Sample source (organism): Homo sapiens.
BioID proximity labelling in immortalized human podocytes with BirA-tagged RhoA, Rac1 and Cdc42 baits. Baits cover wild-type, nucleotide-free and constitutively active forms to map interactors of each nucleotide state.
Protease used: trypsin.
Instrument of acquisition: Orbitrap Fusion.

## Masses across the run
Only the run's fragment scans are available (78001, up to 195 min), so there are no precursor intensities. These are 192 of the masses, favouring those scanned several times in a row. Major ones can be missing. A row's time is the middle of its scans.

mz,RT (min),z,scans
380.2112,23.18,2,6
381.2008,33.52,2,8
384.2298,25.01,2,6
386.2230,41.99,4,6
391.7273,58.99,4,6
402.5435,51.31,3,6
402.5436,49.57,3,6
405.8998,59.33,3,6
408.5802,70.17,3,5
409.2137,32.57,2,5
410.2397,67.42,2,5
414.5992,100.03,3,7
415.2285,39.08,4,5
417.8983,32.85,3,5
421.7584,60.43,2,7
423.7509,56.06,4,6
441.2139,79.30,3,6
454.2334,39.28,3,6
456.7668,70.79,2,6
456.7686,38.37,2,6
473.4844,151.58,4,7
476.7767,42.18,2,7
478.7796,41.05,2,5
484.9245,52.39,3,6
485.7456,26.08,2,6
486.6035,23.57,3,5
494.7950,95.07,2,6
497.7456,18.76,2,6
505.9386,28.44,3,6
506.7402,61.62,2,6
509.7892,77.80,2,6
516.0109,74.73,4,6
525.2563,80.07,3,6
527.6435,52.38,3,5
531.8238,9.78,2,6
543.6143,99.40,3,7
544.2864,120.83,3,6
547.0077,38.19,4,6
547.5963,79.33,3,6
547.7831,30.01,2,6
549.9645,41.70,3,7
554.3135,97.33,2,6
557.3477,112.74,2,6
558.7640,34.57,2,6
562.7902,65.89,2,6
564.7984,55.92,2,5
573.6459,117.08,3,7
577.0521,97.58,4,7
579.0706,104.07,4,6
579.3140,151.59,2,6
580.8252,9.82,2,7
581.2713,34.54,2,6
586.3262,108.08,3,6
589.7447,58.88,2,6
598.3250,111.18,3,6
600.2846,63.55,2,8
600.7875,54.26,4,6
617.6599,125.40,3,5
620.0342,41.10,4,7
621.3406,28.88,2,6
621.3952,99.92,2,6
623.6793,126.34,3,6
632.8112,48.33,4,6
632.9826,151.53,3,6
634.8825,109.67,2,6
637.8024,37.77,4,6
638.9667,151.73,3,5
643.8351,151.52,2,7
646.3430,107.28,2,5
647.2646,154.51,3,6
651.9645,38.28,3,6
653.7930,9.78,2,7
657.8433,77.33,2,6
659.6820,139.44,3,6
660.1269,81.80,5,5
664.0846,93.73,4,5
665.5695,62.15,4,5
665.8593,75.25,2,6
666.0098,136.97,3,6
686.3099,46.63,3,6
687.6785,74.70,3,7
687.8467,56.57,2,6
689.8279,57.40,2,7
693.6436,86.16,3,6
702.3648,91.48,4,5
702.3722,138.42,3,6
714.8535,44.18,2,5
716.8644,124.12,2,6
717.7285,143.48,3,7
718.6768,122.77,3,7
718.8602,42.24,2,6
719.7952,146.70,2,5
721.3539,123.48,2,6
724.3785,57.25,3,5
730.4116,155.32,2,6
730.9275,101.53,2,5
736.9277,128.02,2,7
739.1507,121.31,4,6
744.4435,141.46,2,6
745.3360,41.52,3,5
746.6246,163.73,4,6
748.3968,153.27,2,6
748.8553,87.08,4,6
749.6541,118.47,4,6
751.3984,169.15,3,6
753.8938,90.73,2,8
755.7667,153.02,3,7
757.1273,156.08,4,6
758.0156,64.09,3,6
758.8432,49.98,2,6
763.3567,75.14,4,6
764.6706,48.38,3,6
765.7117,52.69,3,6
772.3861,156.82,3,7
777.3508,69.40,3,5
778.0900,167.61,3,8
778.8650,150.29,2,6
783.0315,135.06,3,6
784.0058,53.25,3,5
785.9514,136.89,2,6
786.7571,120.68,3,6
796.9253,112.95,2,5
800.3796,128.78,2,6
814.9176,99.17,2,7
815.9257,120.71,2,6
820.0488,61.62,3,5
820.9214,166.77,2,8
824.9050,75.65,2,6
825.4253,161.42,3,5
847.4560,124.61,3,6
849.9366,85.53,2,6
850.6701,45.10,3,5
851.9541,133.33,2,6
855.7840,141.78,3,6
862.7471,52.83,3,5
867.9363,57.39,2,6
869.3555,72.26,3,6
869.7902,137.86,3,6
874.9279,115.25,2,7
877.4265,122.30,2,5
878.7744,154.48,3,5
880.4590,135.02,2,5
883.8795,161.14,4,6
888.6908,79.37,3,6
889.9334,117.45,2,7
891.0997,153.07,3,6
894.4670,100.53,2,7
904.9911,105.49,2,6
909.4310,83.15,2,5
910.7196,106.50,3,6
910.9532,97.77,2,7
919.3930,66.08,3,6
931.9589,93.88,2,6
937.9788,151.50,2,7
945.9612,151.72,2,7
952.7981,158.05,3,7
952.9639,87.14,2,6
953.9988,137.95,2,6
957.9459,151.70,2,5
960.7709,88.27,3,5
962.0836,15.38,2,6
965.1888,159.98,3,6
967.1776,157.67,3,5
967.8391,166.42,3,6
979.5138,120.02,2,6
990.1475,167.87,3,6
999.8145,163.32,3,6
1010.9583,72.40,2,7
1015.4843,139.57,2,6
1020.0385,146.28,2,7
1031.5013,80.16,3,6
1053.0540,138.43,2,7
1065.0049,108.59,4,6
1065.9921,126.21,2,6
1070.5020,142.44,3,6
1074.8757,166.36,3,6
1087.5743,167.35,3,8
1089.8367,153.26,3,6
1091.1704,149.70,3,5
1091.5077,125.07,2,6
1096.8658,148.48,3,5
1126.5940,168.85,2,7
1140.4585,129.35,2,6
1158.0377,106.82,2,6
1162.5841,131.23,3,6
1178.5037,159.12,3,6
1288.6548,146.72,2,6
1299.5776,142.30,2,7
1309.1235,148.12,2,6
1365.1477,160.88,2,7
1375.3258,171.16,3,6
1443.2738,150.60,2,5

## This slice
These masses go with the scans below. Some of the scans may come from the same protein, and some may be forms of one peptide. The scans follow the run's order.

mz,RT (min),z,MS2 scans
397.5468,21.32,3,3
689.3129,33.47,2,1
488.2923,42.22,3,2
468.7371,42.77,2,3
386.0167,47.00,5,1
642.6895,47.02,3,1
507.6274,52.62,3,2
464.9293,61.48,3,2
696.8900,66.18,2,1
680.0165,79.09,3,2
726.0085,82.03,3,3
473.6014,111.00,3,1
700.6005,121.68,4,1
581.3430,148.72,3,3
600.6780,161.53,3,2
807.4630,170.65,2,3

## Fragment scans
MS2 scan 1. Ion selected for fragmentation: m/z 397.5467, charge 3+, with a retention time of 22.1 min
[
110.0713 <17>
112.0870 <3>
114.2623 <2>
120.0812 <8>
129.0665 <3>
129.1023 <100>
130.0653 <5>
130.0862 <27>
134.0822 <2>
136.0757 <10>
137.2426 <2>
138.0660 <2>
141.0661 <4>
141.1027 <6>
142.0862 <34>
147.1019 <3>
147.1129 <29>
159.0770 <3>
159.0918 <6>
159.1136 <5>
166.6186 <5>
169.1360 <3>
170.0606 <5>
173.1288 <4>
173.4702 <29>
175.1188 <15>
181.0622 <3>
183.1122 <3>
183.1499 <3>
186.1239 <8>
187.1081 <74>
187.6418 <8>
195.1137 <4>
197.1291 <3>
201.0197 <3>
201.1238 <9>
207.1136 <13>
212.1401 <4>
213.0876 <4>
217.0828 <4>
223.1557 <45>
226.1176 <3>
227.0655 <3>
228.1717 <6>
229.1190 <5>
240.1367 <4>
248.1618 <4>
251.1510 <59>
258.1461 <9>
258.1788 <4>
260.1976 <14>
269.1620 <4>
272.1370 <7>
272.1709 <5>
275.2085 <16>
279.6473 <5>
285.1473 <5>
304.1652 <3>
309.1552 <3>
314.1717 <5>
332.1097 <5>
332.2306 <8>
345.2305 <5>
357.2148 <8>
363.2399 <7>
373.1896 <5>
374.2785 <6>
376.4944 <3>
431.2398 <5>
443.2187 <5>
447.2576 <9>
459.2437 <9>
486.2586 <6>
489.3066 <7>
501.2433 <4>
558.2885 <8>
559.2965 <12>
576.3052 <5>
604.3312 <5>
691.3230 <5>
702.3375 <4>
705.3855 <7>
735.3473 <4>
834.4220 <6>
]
Hits: {"AK[Carboxymethyl]VETDDVKK": "75%"}
Protein: CD2-associated protein (CD2AP, Q9Y5K6), if the peptide is right
Peak labels: 129.1023 is y1-H2O | 130.0862 is y1-NH3 | 147.1129 is y1 | 187.6418 is y3++ | 240.1367 is b2-H2O | 258.1461 is b2 | 258.1788 is y2-NH3 | 275.2085 is y2 | 285.1473 is b5-H2O++ | 357.2148 is b3 | 374.2785 is y3 | 486.2586 is b4 | 489.3066 is y4 | 604.3312 is y5 | 702.3375 is b6 | 705.3855 is y6 | 834.4220 is y7

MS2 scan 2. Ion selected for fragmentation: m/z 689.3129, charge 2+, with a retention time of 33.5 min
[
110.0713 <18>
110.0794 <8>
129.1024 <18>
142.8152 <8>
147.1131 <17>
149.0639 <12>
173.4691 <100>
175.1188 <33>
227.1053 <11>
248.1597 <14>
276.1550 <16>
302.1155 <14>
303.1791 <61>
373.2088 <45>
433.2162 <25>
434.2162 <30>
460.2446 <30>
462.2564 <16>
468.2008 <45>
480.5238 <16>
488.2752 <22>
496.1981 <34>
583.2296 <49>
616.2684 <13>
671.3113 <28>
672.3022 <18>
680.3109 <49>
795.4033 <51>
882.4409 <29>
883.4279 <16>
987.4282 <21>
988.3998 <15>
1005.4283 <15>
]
Hits: {"FN[Ammonia-loss]GGHSPTHSPEK": "70%"}
Protein: CD2-associated protein (CD2AP, Q9Y5K6), if the peptide is right
Peak labels: 110.0713 is imm(H) | 129.1024 is y1-H2O | 147.1131 is y1 | 227.1053 is int(PE) | 276.1550 is y2 | 302.1155 is b3 | 373.2088 is y3 | 433.2162 is y8-NH3++ | 460.2446 is y4 | 468.2008 is a5 | 496.1981 is b5 | 583.2296 is b6 | 616.2684 is b12++ | 680.3109 is p-H2O++ | 795.4033 is y7 | 882.4409 is y8 | 987.4282 is b10-H2O | 988.3998 is b10-NH3 | 1005.4283 is b10

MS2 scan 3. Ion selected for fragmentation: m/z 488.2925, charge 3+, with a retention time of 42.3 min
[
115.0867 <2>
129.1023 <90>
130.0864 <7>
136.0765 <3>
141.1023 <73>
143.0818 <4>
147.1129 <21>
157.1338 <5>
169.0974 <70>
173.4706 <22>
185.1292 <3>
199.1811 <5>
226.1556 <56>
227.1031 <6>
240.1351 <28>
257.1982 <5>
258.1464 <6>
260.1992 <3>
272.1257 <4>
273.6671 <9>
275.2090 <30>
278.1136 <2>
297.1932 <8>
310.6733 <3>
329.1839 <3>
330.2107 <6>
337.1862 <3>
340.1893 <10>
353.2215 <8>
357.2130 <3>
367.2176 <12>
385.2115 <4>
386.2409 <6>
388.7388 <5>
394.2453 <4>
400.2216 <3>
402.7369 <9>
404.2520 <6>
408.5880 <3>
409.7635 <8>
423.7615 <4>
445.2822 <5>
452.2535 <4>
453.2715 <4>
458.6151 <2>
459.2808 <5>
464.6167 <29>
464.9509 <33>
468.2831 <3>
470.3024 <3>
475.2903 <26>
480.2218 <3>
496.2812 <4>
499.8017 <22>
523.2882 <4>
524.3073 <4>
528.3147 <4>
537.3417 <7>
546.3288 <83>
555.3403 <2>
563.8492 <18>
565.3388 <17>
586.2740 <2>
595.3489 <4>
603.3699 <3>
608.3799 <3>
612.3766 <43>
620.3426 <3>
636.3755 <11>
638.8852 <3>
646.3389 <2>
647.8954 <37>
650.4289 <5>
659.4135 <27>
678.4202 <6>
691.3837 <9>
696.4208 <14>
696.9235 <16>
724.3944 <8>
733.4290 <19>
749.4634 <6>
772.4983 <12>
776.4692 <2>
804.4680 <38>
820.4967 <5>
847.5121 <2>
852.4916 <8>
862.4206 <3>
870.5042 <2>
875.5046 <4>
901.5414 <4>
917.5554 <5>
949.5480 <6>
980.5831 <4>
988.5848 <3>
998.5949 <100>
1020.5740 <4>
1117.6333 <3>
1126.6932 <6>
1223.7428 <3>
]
Hits: {"APAPKPELIAAEKK": "99%"}
Protein: CD2-associated protein (CD2AP, Q9Y5K6)
Peak labels: 115.0867 is int(AA-CO) | 129.1023 is y1-H2O | 130.0864 is y1-NH3 | 141.1023 is a2 | 143.0818 is int(AA) | 147.1129 is y1 | 157.1338 is int(IA-CO) | 169.0974 is b2 | 185.1292 is int(IA) | 226.1556 is int(PK) | 227.1031 is int(PE) | 240.1351 is b3 | 257.1982 is y2-H2O | 258.1464 is int(EK) | 272.1257 is int(AAE) | 273.6671 is y5++ | 275.2090 is y2 | 297.1932 is int(APK) | 329.1839 is int(AEK) | 330.2107 is y6++ | 337.1862 is b4 | 340.1893 is int(PEL) | 385.2115 is int(IAAE) | 386.2409 is y3-H2O | 394.2453 is int(PAPK) | 400.2216 is int(AAEK) | 402.7369 is b8++ | 404.2520 is y3 | 408.5880 is y11+++ | 452.2535 is int(PKPE) | 453.2715 is int(PELI) | 459.2808 is b9++ | 464.6167 is y13+++ | 464.9509 is y13+++ isotope | 468.2831 is int(KPEL) | 475.2903 is y4 | 499.8017 is y9++ | 528.3147 is y5-H2O | 546.3288 is y5 | 555.3403 is y10-NH3++ | 563.8492 is y10++ | 565.3388 is int(PKPEL) | 595.3489 is int(PELIAA) | 603.3699 is y11-H2O++ | 612.3766 is y11++ | 620.3426 is int(PAPKPE) | 638.8852 is y12-H2O++ | 647.8954 is y12++ | 659.4135 is y6 | 678.4202 is int(PKPELI) | 691.3837 is b7 | 696.4208 is y13++ | 696.9235 is y13++ isotope | 772.4983 is y7 | 776.4692 is a8 | 804.4680 is b8 | 901.5414 is y8 | 917.5554 is b9 | 980.5831 is y9-H2O | 988.5848 is b10 | 998.5949 is y9 | 1126.6932 is y10 | 1223.7428 is y11

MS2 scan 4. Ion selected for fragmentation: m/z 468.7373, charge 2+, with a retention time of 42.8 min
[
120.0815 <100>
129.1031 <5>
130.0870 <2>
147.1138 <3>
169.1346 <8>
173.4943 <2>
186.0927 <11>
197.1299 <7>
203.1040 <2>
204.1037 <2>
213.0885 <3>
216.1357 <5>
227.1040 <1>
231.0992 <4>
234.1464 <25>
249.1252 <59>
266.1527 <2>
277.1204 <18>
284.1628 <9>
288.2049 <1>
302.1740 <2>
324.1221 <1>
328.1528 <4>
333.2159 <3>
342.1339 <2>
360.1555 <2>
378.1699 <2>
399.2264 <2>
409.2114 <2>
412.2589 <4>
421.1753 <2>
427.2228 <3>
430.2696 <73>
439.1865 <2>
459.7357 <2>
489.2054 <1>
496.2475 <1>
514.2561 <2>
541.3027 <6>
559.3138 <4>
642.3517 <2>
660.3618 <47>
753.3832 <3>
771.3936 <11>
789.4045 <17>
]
Hits: {"FETEPVSK": "99%"}
Protein: CD2-associated protein (CD2AP, Q9Y5K6)
Peak labels: 120.0815 is imm(F) | 129.1031 is y1-H2O | 130.0870 is y1-NH3 | 147.1138 is y1 | 169.1346 is int(PV-CO) | 197.1299 is int(PV) | 203.1040 is int(ET-CO) | 213.0885 is int(ET-H2O) | 216.1357 is y2-H2O | 227.1040 is int(EP) | 231.0992 is int(ET) | 234.1464 is y2 | 249.1252 is a2 | 266.1527 is int(PVS-H2O) | 277.1204 is b2 | 284.1628 is int(PVS) | 328.1528 is int(TEP) | 333.2159 is y3 | 360.1555 is b3-H2O | 378.1699 is b3 | 412.2589 is y4-H2O | 427.2228 is int(TEPV) | 430.2696 is y4 | 459.7357 is p-H2O++ | 489.2054 is b4-H2O | 541.3027 is y5-H2O | 559.3138 is y5 | 642.3517 is y6-H2O | 660.3618 is y6 | 771.3936 is y7-H2O | 789.4045 is y7

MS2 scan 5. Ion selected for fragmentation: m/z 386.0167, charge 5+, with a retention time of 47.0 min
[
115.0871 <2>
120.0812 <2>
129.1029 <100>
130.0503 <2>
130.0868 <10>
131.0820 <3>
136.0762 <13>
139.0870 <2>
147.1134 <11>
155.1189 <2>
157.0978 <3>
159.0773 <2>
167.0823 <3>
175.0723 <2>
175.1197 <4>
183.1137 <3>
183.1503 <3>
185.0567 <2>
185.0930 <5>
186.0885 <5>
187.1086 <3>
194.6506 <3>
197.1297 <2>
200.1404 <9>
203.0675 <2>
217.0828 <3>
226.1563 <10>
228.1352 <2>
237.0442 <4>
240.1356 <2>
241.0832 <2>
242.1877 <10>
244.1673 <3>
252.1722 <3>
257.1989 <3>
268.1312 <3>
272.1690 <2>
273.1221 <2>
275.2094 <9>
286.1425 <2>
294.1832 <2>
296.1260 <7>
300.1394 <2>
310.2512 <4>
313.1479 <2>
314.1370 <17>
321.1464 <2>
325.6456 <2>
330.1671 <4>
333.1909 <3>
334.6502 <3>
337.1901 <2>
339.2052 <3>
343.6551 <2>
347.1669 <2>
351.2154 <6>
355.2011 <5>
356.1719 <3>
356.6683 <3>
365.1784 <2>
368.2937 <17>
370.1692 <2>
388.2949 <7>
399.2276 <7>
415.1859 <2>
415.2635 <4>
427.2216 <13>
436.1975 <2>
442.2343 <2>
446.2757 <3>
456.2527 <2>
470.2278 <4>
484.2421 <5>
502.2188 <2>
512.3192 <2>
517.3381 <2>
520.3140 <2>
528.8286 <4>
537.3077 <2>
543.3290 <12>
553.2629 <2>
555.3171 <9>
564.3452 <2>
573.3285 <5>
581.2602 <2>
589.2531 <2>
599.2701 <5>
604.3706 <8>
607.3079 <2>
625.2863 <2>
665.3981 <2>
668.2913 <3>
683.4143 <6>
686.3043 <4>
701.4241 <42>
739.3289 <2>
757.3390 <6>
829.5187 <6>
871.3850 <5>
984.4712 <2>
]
Hits: {"LPKEEDSANLKPSELKK": "99%"}
Protein: CD2-associated protein (CD2AP, Q9Y5K6)
Peak labels: 129.1029 is y1-H2O | 130.0868 is y1-NH3 | 147.1134 is y1 | 183.1503 is a2 | 194.6506 is y3++ | 257.1989 is y2-H2O | 273.1221 is int(SAN) | 275.2094 is y2 | 296.1260 is int(PSE-H2O) | 314.1370 is int(PSE) | 330.1671 is int(SEL) | 337.1901 is int(PKE-H2O) | 351.2154 is y6++ | 355.2011 is int(PKE) | 388.2949 is y3 | 415.2635 is y7++ | 427.2216 is int(PSEL) | 442.2343 is int(KPSE) | 484.2421 is int(PKEE) | 502.2188 is int(KEED) | 517.3381 is y4 | 520.3140 is y9-NH3++ | 528.8286 is y9++ | 555.3171 is int(PSELK) | 564.3452 is y10++ | 599.2701 is int(PKEED) | 604.3706 is y5 | 683.4143 is y6-H2O | 686.3043 is int(PKEEDS) | 701.4241 is y6 | 829.5187 is y7 | 984.4712 is b9

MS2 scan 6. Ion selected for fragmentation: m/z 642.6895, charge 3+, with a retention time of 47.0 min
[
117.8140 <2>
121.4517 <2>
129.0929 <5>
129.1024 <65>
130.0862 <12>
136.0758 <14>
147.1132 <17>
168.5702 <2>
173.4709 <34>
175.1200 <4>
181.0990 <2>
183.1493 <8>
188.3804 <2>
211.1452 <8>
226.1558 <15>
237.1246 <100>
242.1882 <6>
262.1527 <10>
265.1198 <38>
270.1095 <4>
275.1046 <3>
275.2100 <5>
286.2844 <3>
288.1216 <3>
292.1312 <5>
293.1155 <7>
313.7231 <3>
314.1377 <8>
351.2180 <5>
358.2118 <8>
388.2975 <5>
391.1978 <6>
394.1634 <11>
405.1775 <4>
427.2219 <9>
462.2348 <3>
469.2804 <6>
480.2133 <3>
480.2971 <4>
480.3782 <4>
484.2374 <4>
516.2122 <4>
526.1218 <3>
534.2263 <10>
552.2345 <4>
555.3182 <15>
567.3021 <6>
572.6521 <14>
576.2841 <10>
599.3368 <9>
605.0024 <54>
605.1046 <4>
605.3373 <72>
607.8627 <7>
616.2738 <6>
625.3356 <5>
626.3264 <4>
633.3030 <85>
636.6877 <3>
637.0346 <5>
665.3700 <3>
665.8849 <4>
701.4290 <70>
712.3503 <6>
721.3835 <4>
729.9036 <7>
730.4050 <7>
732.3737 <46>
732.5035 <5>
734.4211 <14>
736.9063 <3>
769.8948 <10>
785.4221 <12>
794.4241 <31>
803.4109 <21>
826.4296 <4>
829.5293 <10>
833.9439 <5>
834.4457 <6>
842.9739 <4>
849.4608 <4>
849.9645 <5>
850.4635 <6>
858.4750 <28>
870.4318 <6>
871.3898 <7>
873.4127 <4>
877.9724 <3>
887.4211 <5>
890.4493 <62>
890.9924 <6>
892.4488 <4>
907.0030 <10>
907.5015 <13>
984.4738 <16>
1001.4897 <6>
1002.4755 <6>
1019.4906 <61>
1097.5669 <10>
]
The same neutral mass as scan 5, in a different charge state and at about the same time. The peaks in common include that scan's b9, y1, y2, y3, y6, y6++ and y7.
Hits: {"LPKEEDSANLKPSELKK": "99%"}
Protein: CD2-associated protein (CD2AP, Q9Y5K6)
Peak labels: 129.1024 is y1-H2O | 130.0862 is y1-NH3 | 147.1132 is y1 | 183.1493 is a2 | 211.1452 is b2 | 275.2100 is y2 | 314.1377 is int(PSE) | 351.2180 is y6++ | 388.2975 is y3 | 391.1978 is b7-H2O++ | 427.2219 is int(PSEL) | 555.3182 is int(PSELK) | 572.6521 is y15+++ | 605.0024 is y16+++ | 605.3373 is y16+++ isotope | 607.8627 is y11++ | 636.6877 is p-H2O+++ | 665.3700 is y12++ | 701.4290 is y6 | 712.3503 is b6 | 721.3835 is y13-NH3++ | 729.9036 is y13++ | 730.4050 is y13++ isotope | 769.8948 is b14++ | 785.4221 is y14-H2O++ | 794.4241 is y14++ | 826.4296 is b15++ | 829.5293 is y7 | 849.4608 is y15-H2O++ | 849.9645 is y15-NH3++ | 850.4635 is y15-NH3++ isotope | 858.4750 is y15++ | 870.4318 is b8 | 907.0030 is y16++ | 907.5015 is y16++ isotope | 984.4738 is b9 | 1097.5669 is b10

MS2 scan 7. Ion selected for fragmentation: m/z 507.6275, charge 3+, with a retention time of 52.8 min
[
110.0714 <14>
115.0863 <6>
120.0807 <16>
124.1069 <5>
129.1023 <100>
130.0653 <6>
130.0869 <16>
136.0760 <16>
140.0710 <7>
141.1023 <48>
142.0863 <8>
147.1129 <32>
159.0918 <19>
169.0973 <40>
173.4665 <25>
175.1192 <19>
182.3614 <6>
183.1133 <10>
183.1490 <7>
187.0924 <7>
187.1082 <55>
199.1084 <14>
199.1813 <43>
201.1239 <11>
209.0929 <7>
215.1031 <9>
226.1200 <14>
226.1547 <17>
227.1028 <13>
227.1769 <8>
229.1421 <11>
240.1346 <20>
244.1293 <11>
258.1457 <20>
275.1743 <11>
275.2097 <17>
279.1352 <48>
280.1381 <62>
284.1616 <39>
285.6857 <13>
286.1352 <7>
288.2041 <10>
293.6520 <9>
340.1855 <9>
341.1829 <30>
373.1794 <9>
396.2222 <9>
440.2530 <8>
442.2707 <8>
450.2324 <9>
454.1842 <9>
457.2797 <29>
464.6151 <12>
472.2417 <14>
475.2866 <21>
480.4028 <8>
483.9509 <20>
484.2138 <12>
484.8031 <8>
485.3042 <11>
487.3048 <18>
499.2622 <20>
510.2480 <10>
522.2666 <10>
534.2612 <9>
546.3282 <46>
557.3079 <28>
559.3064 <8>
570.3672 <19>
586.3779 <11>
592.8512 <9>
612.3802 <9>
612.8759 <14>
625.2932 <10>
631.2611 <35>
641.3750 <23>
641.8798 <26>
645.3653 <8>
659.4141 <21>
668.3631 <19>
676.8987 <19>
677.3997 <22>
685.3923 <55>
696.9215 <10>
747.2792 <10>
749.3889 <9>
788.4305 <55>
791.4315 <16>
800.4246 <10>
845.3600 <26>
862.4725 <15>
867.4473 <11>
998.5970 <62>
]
Relative to scan 3, the neutral mass is about 58.01 Da heavier. The peaks in common include scan 3's b2, b3, y1, y2, y4, y5, y6 and y9. Moved by the same mass, divided by the ion's charge: scan 3's b7 to 749.3889, b8 to 862.4725, y10++ to 592.8512, y11++ to 641.3750, y12++ to 676.8987.
Hits: {"APAPK[Carboxymethyl]PELIAAEKK": "75%"}
Protein: CD2-associated protein (CD2AP, Q9Y5K6), if the peptide is right
Peak labels: 129.1023 is y1-H2O | 130.0869 is y1-NH3 | 141.1023 is a2 | 147.1129 is y1 | 169.0973 is b2 | 229.1421 is y4-H2O++ | 240.1346 is b3 | 275.2097 is y2 | 442.2707 is y8-H2O++ | 457.2797 is y4-H2O | 475.2866 is y4 | 483.9509 is y13+++ | 546.3282 is y5 | 592.8512 is y10++ | 641.3750 is y11++ | 641.8798 is y11++ isotope | 659.4141 is y6 | 676.8987 is y12++ | 677.3997 is y12++ isotope | 749.3889 is b7 | 862.4725 is b8 | 998.5970 is y9

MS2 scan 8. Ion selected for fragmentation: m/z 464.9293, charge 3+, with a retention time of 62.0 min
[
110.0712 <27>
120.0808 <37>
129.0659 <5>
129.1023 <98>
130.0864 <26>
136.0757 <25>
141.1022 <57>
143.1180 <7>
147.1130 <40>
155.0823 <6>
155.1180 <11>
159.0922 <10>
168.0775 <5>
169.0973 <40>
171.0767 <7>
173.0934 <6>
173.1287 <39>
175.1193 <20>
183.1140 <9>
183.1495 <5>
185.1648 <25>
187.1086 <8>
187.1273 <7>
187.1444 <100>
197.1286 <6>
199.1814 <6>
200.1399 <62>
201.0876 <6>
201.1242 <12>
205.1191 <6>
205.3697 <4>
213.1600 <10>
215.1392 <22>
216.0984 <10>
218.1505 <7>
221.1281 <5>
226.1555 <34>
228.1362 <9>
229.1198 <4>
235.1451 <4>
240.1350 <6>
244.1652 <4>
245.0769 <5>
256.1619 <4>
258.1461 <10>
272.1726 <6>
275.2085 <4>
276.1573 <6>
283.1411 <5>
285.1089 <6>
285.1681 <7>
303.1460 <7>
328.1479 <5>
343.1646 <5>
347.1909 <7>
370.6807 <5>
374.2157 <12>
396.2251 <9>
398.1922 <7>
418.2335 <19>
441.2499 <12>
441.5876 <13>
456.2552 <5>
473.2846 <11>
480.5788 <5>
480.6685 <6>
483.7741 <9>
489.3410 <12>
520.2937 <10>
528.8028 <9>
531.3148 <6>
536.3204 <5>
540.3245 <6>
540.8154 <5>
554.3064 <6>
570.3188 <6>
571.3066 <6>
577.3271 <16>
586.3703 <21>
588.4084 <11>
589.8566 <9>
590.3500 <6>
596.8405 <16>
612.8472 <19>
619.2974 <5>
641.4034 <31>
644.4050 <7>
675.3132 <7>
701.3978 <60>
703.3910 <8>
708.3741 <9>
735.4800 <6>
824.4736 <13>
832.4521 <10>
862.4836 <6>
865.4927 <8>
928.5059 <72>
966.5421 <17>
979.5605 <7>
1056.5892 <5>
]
Hits: unidentified

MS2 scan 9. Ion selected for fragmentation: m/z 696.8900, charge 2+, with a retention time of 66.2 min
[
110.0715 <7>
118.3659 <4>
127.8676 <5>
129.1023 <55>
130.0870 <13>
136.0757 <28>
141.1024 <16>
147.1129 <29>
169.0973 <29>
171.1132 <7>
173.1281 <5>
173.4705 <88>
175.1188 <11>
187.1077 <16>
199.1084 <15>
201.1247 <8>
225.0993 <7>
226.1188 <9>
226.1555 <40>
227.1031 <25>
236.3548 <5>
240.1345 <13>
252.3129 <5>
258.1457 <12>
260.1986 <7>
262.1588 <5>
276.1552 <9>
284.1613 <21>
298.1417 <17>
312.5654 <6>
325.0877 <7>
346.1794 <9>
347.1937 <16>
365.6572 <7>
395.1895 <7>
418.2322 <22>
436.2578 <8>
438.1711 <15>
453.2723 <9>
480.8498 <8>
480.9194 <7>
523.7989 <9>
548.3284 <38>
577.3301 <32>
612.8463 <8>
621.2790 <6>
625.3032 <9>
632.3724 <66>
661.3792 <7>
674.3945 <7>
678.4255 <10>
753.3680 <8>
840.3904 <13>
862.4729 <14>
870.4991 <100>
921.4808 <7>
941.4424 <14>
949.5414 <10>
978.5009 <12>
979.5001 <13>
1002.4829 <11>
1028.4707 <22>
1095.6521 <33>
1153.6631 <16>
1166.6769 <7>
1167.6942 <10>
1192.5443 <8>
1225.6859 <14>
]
Hits: {"APAPK[Carboxymethyl]PELIAAEK": "35%"}
Protein: CD2-associated protein (CD2AP, Q9Y5K6), if the peptide is right
Peak labels: 129.1023 is y1-H2O | 130.0870 is y1-NH3 | 141.1024 is a2 | 147.1129 is y1 | 169.0973 is b2 | 240.1345 is b3 | 258.1457 is y2-H2O | 276.1552 is y2 | 347.1937 is y3 | 418.2322 is y4 | 453.2723 is int(PELI) | 523.7989 is b10++ | 577.3301 is y10++ | 612.8463 is y11++ | 661.3792 is y12++ | 862.4729 is b8 | 870.4991 is y8 | 1153.6631 is y10

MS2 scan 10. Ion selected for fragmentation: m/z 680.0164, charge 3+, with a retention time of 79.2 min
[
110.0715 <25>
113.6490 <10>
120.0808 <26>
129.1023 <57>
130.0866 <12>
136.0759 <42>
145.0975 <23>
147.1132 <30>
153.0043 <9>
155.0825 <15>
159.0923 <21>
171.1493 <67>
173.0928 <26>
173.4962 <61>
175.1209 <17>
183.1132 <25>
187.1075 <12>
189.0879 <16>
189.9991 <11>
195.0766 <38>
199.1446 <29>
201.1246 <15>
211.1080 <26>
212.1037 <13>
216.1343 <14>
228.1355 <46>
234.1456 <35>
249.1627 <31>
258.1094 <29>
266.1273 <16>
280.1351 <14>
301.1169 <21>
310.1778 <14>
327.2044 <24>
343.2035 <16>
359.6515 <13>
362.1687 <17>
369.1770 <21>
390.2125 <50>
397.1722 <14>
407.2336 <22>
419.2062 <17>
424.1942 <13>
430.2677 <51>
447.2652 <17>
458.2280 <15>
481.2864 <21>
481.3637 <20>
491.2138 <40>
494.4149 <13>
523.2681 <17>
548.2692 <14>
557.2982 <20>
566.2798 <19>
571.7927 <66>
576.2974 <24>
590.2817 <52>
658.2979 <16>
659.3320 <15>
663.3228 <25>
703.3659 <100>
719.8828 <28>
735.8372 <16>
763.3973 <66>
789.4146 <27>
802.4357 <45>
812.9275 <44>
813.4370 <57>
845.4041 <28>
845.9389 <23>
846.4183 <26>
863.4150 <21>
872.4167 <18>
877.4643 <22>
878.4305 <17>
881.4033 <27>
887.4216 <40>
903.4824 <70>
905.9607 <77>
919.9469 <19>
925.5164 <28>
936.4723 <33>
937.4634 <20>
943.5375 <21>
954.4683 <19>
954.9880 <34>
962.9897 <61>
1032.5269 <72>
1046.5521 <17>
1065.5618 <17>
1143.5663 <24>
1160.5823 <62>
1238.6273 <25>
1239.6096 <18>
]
Compared with scan 4, this peptide measures about 1101.57 Da heavier. Recurring here: that scan's y1, y2 and y4.
Hits: {"INGEVSSISSKFETEPVSK": "99%"}
Protein: CD2-associated protein (CD2AP, Q9Y5K6)
Peak labels: 120.0808 is imm(F) | 129.1023 is y1-H2O | 130.0866 is y1-NH3 | 147.1132 is y1 | 211.1080 is b2-NH3 | 216.1343 is y2-H2O | 228.1355 is b2 | 234.1456 is y2 | 301.1169 is int(NGE) | 397.1722 is b4-NH3 | 430.2677 is y4 | 576.2974 is y10++ | 719.8828 is y13++ | 763.3973 is y14++ | 812.9275 is y15++ | 905.9607 is y17++ | 936.4723 is y8 | 937.4634 is b18-H2O++ | 954.4683 is y18-NH3++ | 962.9897 is y18++ | 1046.5521 is y9-H2O | 1238.6273 is y11

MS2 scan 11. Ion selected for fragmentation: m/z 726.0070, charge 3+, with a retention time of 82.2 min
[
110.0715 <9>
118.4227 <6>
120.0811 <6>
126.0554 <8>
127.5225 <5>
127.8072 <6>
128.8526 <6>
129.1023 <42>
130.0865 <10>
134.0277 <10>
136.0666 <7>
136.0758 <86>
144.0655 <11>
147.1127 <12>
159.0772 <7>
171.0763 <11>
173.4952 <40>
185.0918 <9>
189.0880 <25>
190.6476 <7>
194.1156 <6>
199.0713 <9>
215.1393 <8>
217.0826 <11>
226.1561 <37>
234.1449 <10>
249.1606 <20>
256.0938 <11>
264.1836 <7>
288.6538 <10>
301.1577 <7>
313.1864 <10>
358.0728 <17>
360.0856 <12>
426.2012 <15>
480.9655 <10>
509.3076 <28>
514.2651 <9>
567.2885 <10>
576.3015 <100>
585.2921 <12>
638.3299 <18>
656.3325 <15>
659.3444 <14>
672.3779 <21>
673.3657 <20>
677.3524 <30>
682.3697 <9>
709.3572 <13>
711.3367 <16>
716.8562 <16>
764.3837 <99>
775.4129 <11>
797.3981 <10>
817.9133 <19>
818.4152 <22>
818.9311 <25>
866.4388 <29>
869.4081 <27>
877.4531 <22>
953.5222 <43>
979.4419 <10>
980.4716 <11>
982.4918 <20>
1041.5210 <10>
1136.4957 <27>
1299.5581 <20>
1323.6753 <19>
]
Hits: {"DTC[Carboxymethyl]YSPKPSVYLSTPSSASK": "90%"}
Protein: CD2-associated protein (CD2AP, Q9Y5K6)
Peak labels: 129.1023 is y1-H2O | 130.0865 is y1-NH3 | 136.0758 is imm(Y) | 147.1127 is y1 | 159.0772 is int(SA) | 185.0918 is int(SP) | 189.0880 is a2 | 199.0713 is b2-H2O | 217.0826 is b2 | 226.1561 is int(PK) | 234.1449 is y2 | 288.6538 is y6++ | 313.1864 is int(SPK) | 360.0856 is b3-H2O | 509.3076 is int(PKPSV) | 576.3015 is y6 | 659.3444 is y7-H2O | 677.3524 is y7 | 764.3837 is y8 | 877.4531 is y9 | 980.4716 is y18++ | 1136.4957 is b10 | 1299.5581 is b11 | 1323.6753 is y13

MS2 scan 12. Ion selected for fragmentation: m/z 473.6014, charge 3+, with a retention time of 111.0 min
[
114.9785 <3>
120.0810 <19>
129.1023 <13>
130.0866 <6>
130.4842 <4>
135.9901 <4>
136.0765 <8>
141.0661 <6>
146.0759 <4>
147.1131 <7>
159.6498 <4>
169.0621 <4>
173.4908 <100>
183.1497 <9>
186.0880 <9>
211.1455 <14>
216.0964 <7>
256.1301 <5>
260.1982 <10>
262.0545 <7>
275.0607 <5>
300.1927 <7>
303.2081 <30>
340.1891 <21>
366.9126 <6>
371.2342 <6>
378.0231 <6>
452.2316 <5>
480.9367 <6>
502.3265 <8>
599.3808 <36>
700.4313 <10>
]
Hits: {"ANTTAFLTPLEIK": "99%"}
Protein: CD2-associated protein (CD2AP, Q9Y5K6)
Peak labels: 120.0810 is imm(F) | 129.1023 is y1-H2O | 130.0866 is y1-NH3 | 147.1131 is y1 | 169.0621 is b2-NH3 | 186.0880 is b2 | 260.1982 is y2 | 300.1927 is y5++ | 340.1891 is int(PLE) | 371.2342 is y3-H2O | 502.3265 is y4 | 599.3808 is y5 | 700.4313 is y6

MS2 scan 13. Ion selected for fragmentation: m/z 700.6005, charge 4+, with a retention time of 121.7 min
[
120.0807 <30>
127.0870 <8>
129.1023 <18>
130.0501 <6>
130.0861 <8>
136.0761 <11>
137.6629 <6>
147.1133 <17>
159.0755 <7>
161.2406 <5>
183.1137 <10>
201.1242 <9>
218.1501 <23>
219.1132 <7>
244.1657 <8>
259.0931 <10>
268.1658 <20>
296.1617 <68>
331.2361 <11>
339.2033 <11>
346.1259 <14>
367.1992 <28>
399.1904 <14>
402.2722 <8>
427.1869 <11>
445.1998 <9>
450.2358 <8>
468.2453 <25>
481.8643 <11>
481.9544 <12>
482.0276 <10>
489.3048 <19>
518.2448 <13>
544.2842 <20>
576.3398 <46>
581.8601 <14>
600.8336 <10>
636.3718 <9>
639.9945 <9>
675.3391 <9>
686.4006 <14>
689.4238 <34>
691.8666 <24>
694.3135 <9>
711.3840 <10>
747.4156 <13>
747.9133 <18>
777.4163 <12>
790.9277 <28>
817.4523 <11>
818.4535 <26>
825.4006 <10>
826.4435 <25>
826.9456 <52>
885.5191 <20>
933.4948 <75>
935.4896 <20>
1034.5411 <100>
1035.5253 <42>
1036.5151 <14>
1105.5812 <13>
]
Hits: {"ETDVVNFDDIASSEN[Deamidated]LLHLTANRPK": "85%"}
Protein: CD2-associated protein (CD2AP, Q9Y5K6)
Peak labels: 120.0807 is imm(F) | 129.1023 is y1-H2O | 130.0861 is y1-NH3 | 147.1133 is y1 | 244.1657 is y2 | 346.1259 is b3 | 427.1869 is b4-H2O | 445.1998 is b4 | 581.8601 is y10++ | 686.4006 is y6 | 747.4156 is y13++ | 747.9133 is y13++ isotope | 790.9277 is y14++ | 817.4523 is y15-H2O++ | 826.4435 is y15++

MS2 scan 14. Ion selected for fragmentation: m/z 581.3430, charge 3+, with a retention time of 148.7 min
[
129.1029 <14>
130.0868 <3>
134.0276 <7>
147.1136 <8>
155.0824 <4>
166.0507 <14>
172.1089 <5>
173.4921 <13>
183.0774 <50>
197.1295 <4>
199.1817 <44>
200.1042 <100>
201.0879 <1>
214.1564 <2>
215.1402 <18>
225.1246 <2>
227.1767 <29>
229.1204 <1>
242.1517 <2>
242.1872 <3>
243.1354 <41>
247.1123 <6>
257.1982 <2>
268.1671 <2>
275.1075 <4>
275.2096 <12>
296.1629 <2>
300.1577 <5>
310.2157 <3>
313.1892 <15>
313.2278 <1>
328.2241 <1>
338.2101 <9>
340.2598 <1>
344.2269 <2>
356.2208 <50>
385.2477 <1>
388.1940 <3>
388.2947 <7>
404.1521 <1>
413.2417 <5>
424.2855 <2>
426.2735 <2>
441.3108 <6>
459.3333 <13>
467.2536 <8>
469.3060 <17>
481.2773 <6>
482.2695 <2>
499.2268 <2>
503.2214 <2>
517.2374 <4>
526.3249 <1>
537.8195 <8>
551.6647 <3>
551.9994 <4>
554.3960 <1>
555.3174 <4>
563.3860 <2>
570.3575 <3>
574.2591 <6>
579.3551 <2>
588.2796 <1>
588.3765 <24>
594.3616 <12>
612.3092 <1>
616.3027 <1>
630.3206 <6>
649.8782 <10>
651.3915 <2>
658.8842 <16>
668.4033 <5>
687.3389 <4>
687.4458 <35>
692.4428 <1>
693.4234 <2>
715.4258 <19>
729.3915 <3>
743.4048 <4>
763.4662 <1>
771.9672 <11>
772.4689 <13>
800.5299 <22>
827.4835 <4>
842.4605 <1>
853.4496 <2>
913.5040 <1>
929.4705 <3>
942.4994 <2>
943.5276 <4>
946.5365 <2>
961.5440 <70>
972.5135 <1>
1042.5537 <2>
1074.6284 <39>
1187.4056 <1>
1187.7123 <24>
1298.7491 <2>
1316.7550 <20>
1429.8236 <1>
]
Hits: {"AQIIELLC[Carboxymethyl]IVEALKK": "99%"}
Protein: CD2-associated protein (CD2AP, Q9Y5K6)
Peak labels: 129.1029 is y1-H2O | 130.0868 is y1-NH3 | 147.1136 is y1 | 172.1089 is a2 | 183.0774 is b2-NH3 | 199.1817 is int(II-CO) | 200.1042 is b2 | 201.0879 is int(EA) | 214.1564 is int(QI-CO) | 215.1402 is int(IE-CO) | 225.1246 is int(IE-H2O) | 227.1767 is int(II) | 229.1204 is int(VE) | 242.1517 is int(QI) | 242.1872 is int(LK) | 243.1354 is int(IE) | 247.1123 is int(LC[Carboxymethyl]-CO) | 257.1982 is y2-H2O | 275.1075 is int(LC[Carboxymethyl]) | 275.2096 is y2 | 296.1629 is b3-NH3 | 300.1577 is int(VEA) | 313.1892 is b3 | 313.2278 is int(ALK) | 338.2101 is int(IIE-H2O) | 344.2269 is y6++ | 356.2208 is int(IIE) | 388.1940 is int(LLC[Carboxymethyl]) | 388.2947 is y3 | 413.2417 is int(IVEA) | 426.2735 is b4 | 459.3333 is y4 | 469.3060 is int(IIEL) | 481.2773 is y8++ | 503.2214 is int(C[Carboxymethyl]IVE) | 517.2374 is int(ELLC[Carboxymethyl]) | 537.8195 is y9++ | 555.3174 is b5 | 588.3765 is y5 | 594.3616 is y10++ | 649.8782 is y11-H2O++ | 658.8842 is y11++ | 668.4033 is b6 | 687.4458 is y6 | 715.4258 is y12++ | 771.9672 is y13++ | 772.4689 is y13++ isotope | 800.5299 is y7 | 827.4835 is y14-NH3++ | 942.4994 is b8 | 943.5276 is y8-H2O | 961.5440 is y8 | 1074.6284 is y9 | 1187.7123 is y10 | 1298.7491 is y11-H2O | 1316.7550 is y11

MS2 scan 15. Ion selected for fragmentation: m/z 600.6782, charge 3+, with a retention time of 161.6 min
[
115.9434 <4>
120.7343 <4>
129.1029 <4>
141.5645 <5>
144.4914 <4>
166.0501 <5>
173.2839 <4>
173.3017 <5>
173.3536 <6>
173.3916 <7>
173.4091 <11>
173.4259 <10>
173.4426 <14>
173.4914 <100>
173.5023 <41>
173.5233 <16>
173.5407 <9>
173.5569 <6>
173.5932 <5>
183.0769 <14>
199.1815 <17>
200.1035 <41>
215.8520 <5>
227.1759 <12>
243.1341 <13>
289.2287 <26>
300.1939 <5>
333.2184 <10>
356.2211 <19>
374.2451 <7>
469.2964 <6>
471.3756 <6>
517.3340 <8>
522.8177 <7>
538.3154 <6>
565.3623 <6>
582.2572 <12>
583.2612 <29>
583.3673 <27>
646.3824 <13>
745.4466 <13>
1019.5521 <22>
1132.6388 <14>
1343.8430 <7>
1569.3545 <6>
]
Against scan 14, the neutral mass is about 58.01 Da heavier. Shared peaks include that scan's b2. Shifted by that mass: scan 14's y2 to 333.2184, y4 to 517.3340, y5 to 646.3824, y6 to 745.4466, y8 to 1019.5521.
Hits: {"AQIIELLC[Carboxymethyl]IVEALK[Carboxymethyl]K": "75%"}
Protein: CD2-associated protein (CD2AP, Q9Y5K6), if the peptide is right
Peak labels: 129.1029 is y1-H2O | 183.0769 is b2-NH3 | 200.1035 is b2 | 333.2184 is y2 | 356.2211 is int(IIE) | 517.3340 is y4 | 646.3824 is y5 | 745.4466 is y6 | 1019.5521 is y8 | 1132.6388 is y9

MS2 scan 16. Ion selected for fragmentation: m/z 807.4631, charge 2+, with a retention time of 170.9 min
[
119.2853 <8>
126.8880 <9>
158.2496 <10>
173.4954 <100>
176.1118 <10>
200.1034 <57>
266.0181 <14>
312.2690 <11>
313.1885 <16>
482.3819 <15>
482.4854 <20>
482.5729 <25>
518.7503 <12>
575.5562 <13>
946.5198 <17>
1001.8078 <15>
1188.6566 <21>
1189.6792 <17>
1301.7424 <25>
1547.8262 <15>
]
Against scan 14, this peptide measures about 128.10 Da lighter. Shared peaks include scan 14's b2 and b3. Moved by the same mass: scan 14's y11 to 1188.6566 (y10 here).
Hits: {"AQIIELLC[Carboxymethyl]IVEALK": "90%"}
Protein: CD2-associated protein (CD2AP, Q9Y5K6)
Peak labels: 200.1034 is b2 | 313.1885 is b3 | 1188.6566 is y10 | 1301.7424 is y11

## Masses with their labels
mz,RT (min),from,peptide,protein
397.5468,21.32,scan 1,AK[Carboxymethyl]VETDDVKK (uncertain),"CD2AP, if the peptide is right"
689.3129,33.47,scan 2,FN[Ammonia-loss]GGHSPTHSPEK (uncertain),"CD2AP, if the peptide is right"
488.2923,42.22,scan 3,APAPKPELIAAEKK,CD2AP
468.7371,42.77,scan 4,FETEPVSK,CD2AP
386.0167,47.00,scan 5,LPKEEDSANLKPSELKK,CD2AP
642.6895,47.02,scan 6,LPKEEDSANLKPSELKK,CD2AP
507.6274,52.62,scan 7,APAPK[Carboxymethyl]PELIAAEKK (uncertain),"CD2AP, if the peptide is right"
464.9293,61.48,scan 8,unknown,-
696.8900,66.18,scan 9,APAPK[Carboxymethyl]PELIAAEK (only a guess),"CD2AP, if the peptide is right"
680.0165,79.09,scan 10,INGEVSSISSKFETEPVSK,CD2AP
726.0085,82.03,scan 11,DTC[Carboxymethyl]YSPKPSVYLSTPSSASK,CD2AP
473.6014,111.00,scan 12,ANTTAFLTPLEIK,CD2AP
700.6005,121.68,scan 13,ETDVVNFDDIASSEN[Deamidated]LLHLTANRPK,CD2AP
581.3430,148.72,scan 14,AQIIELLC[Carboxymethyl]IVEALKK,CD2AP
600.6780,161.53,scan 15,AQIIELLC[Carboxymethyl]IVEALK[Carboxymethyl]K (uncertain),"CD2AP, if the peptide is right"
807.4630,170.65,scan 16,AQIIELLC[Carboxymethyl]IVEALK,CD2AP

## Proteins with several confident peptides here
- Scans 3, 4, 5, 6, 10, 11, 12, 13, 14 and 16: 9 peptides of CD2-associated protein (CD2AP, Q9Y5K6). These scans cover residues 347-360, 426-444, 471-495, 521-570 and 588-602 of its 639 residues. Scans 1, 2, 7, 9 and 15 may belong here too.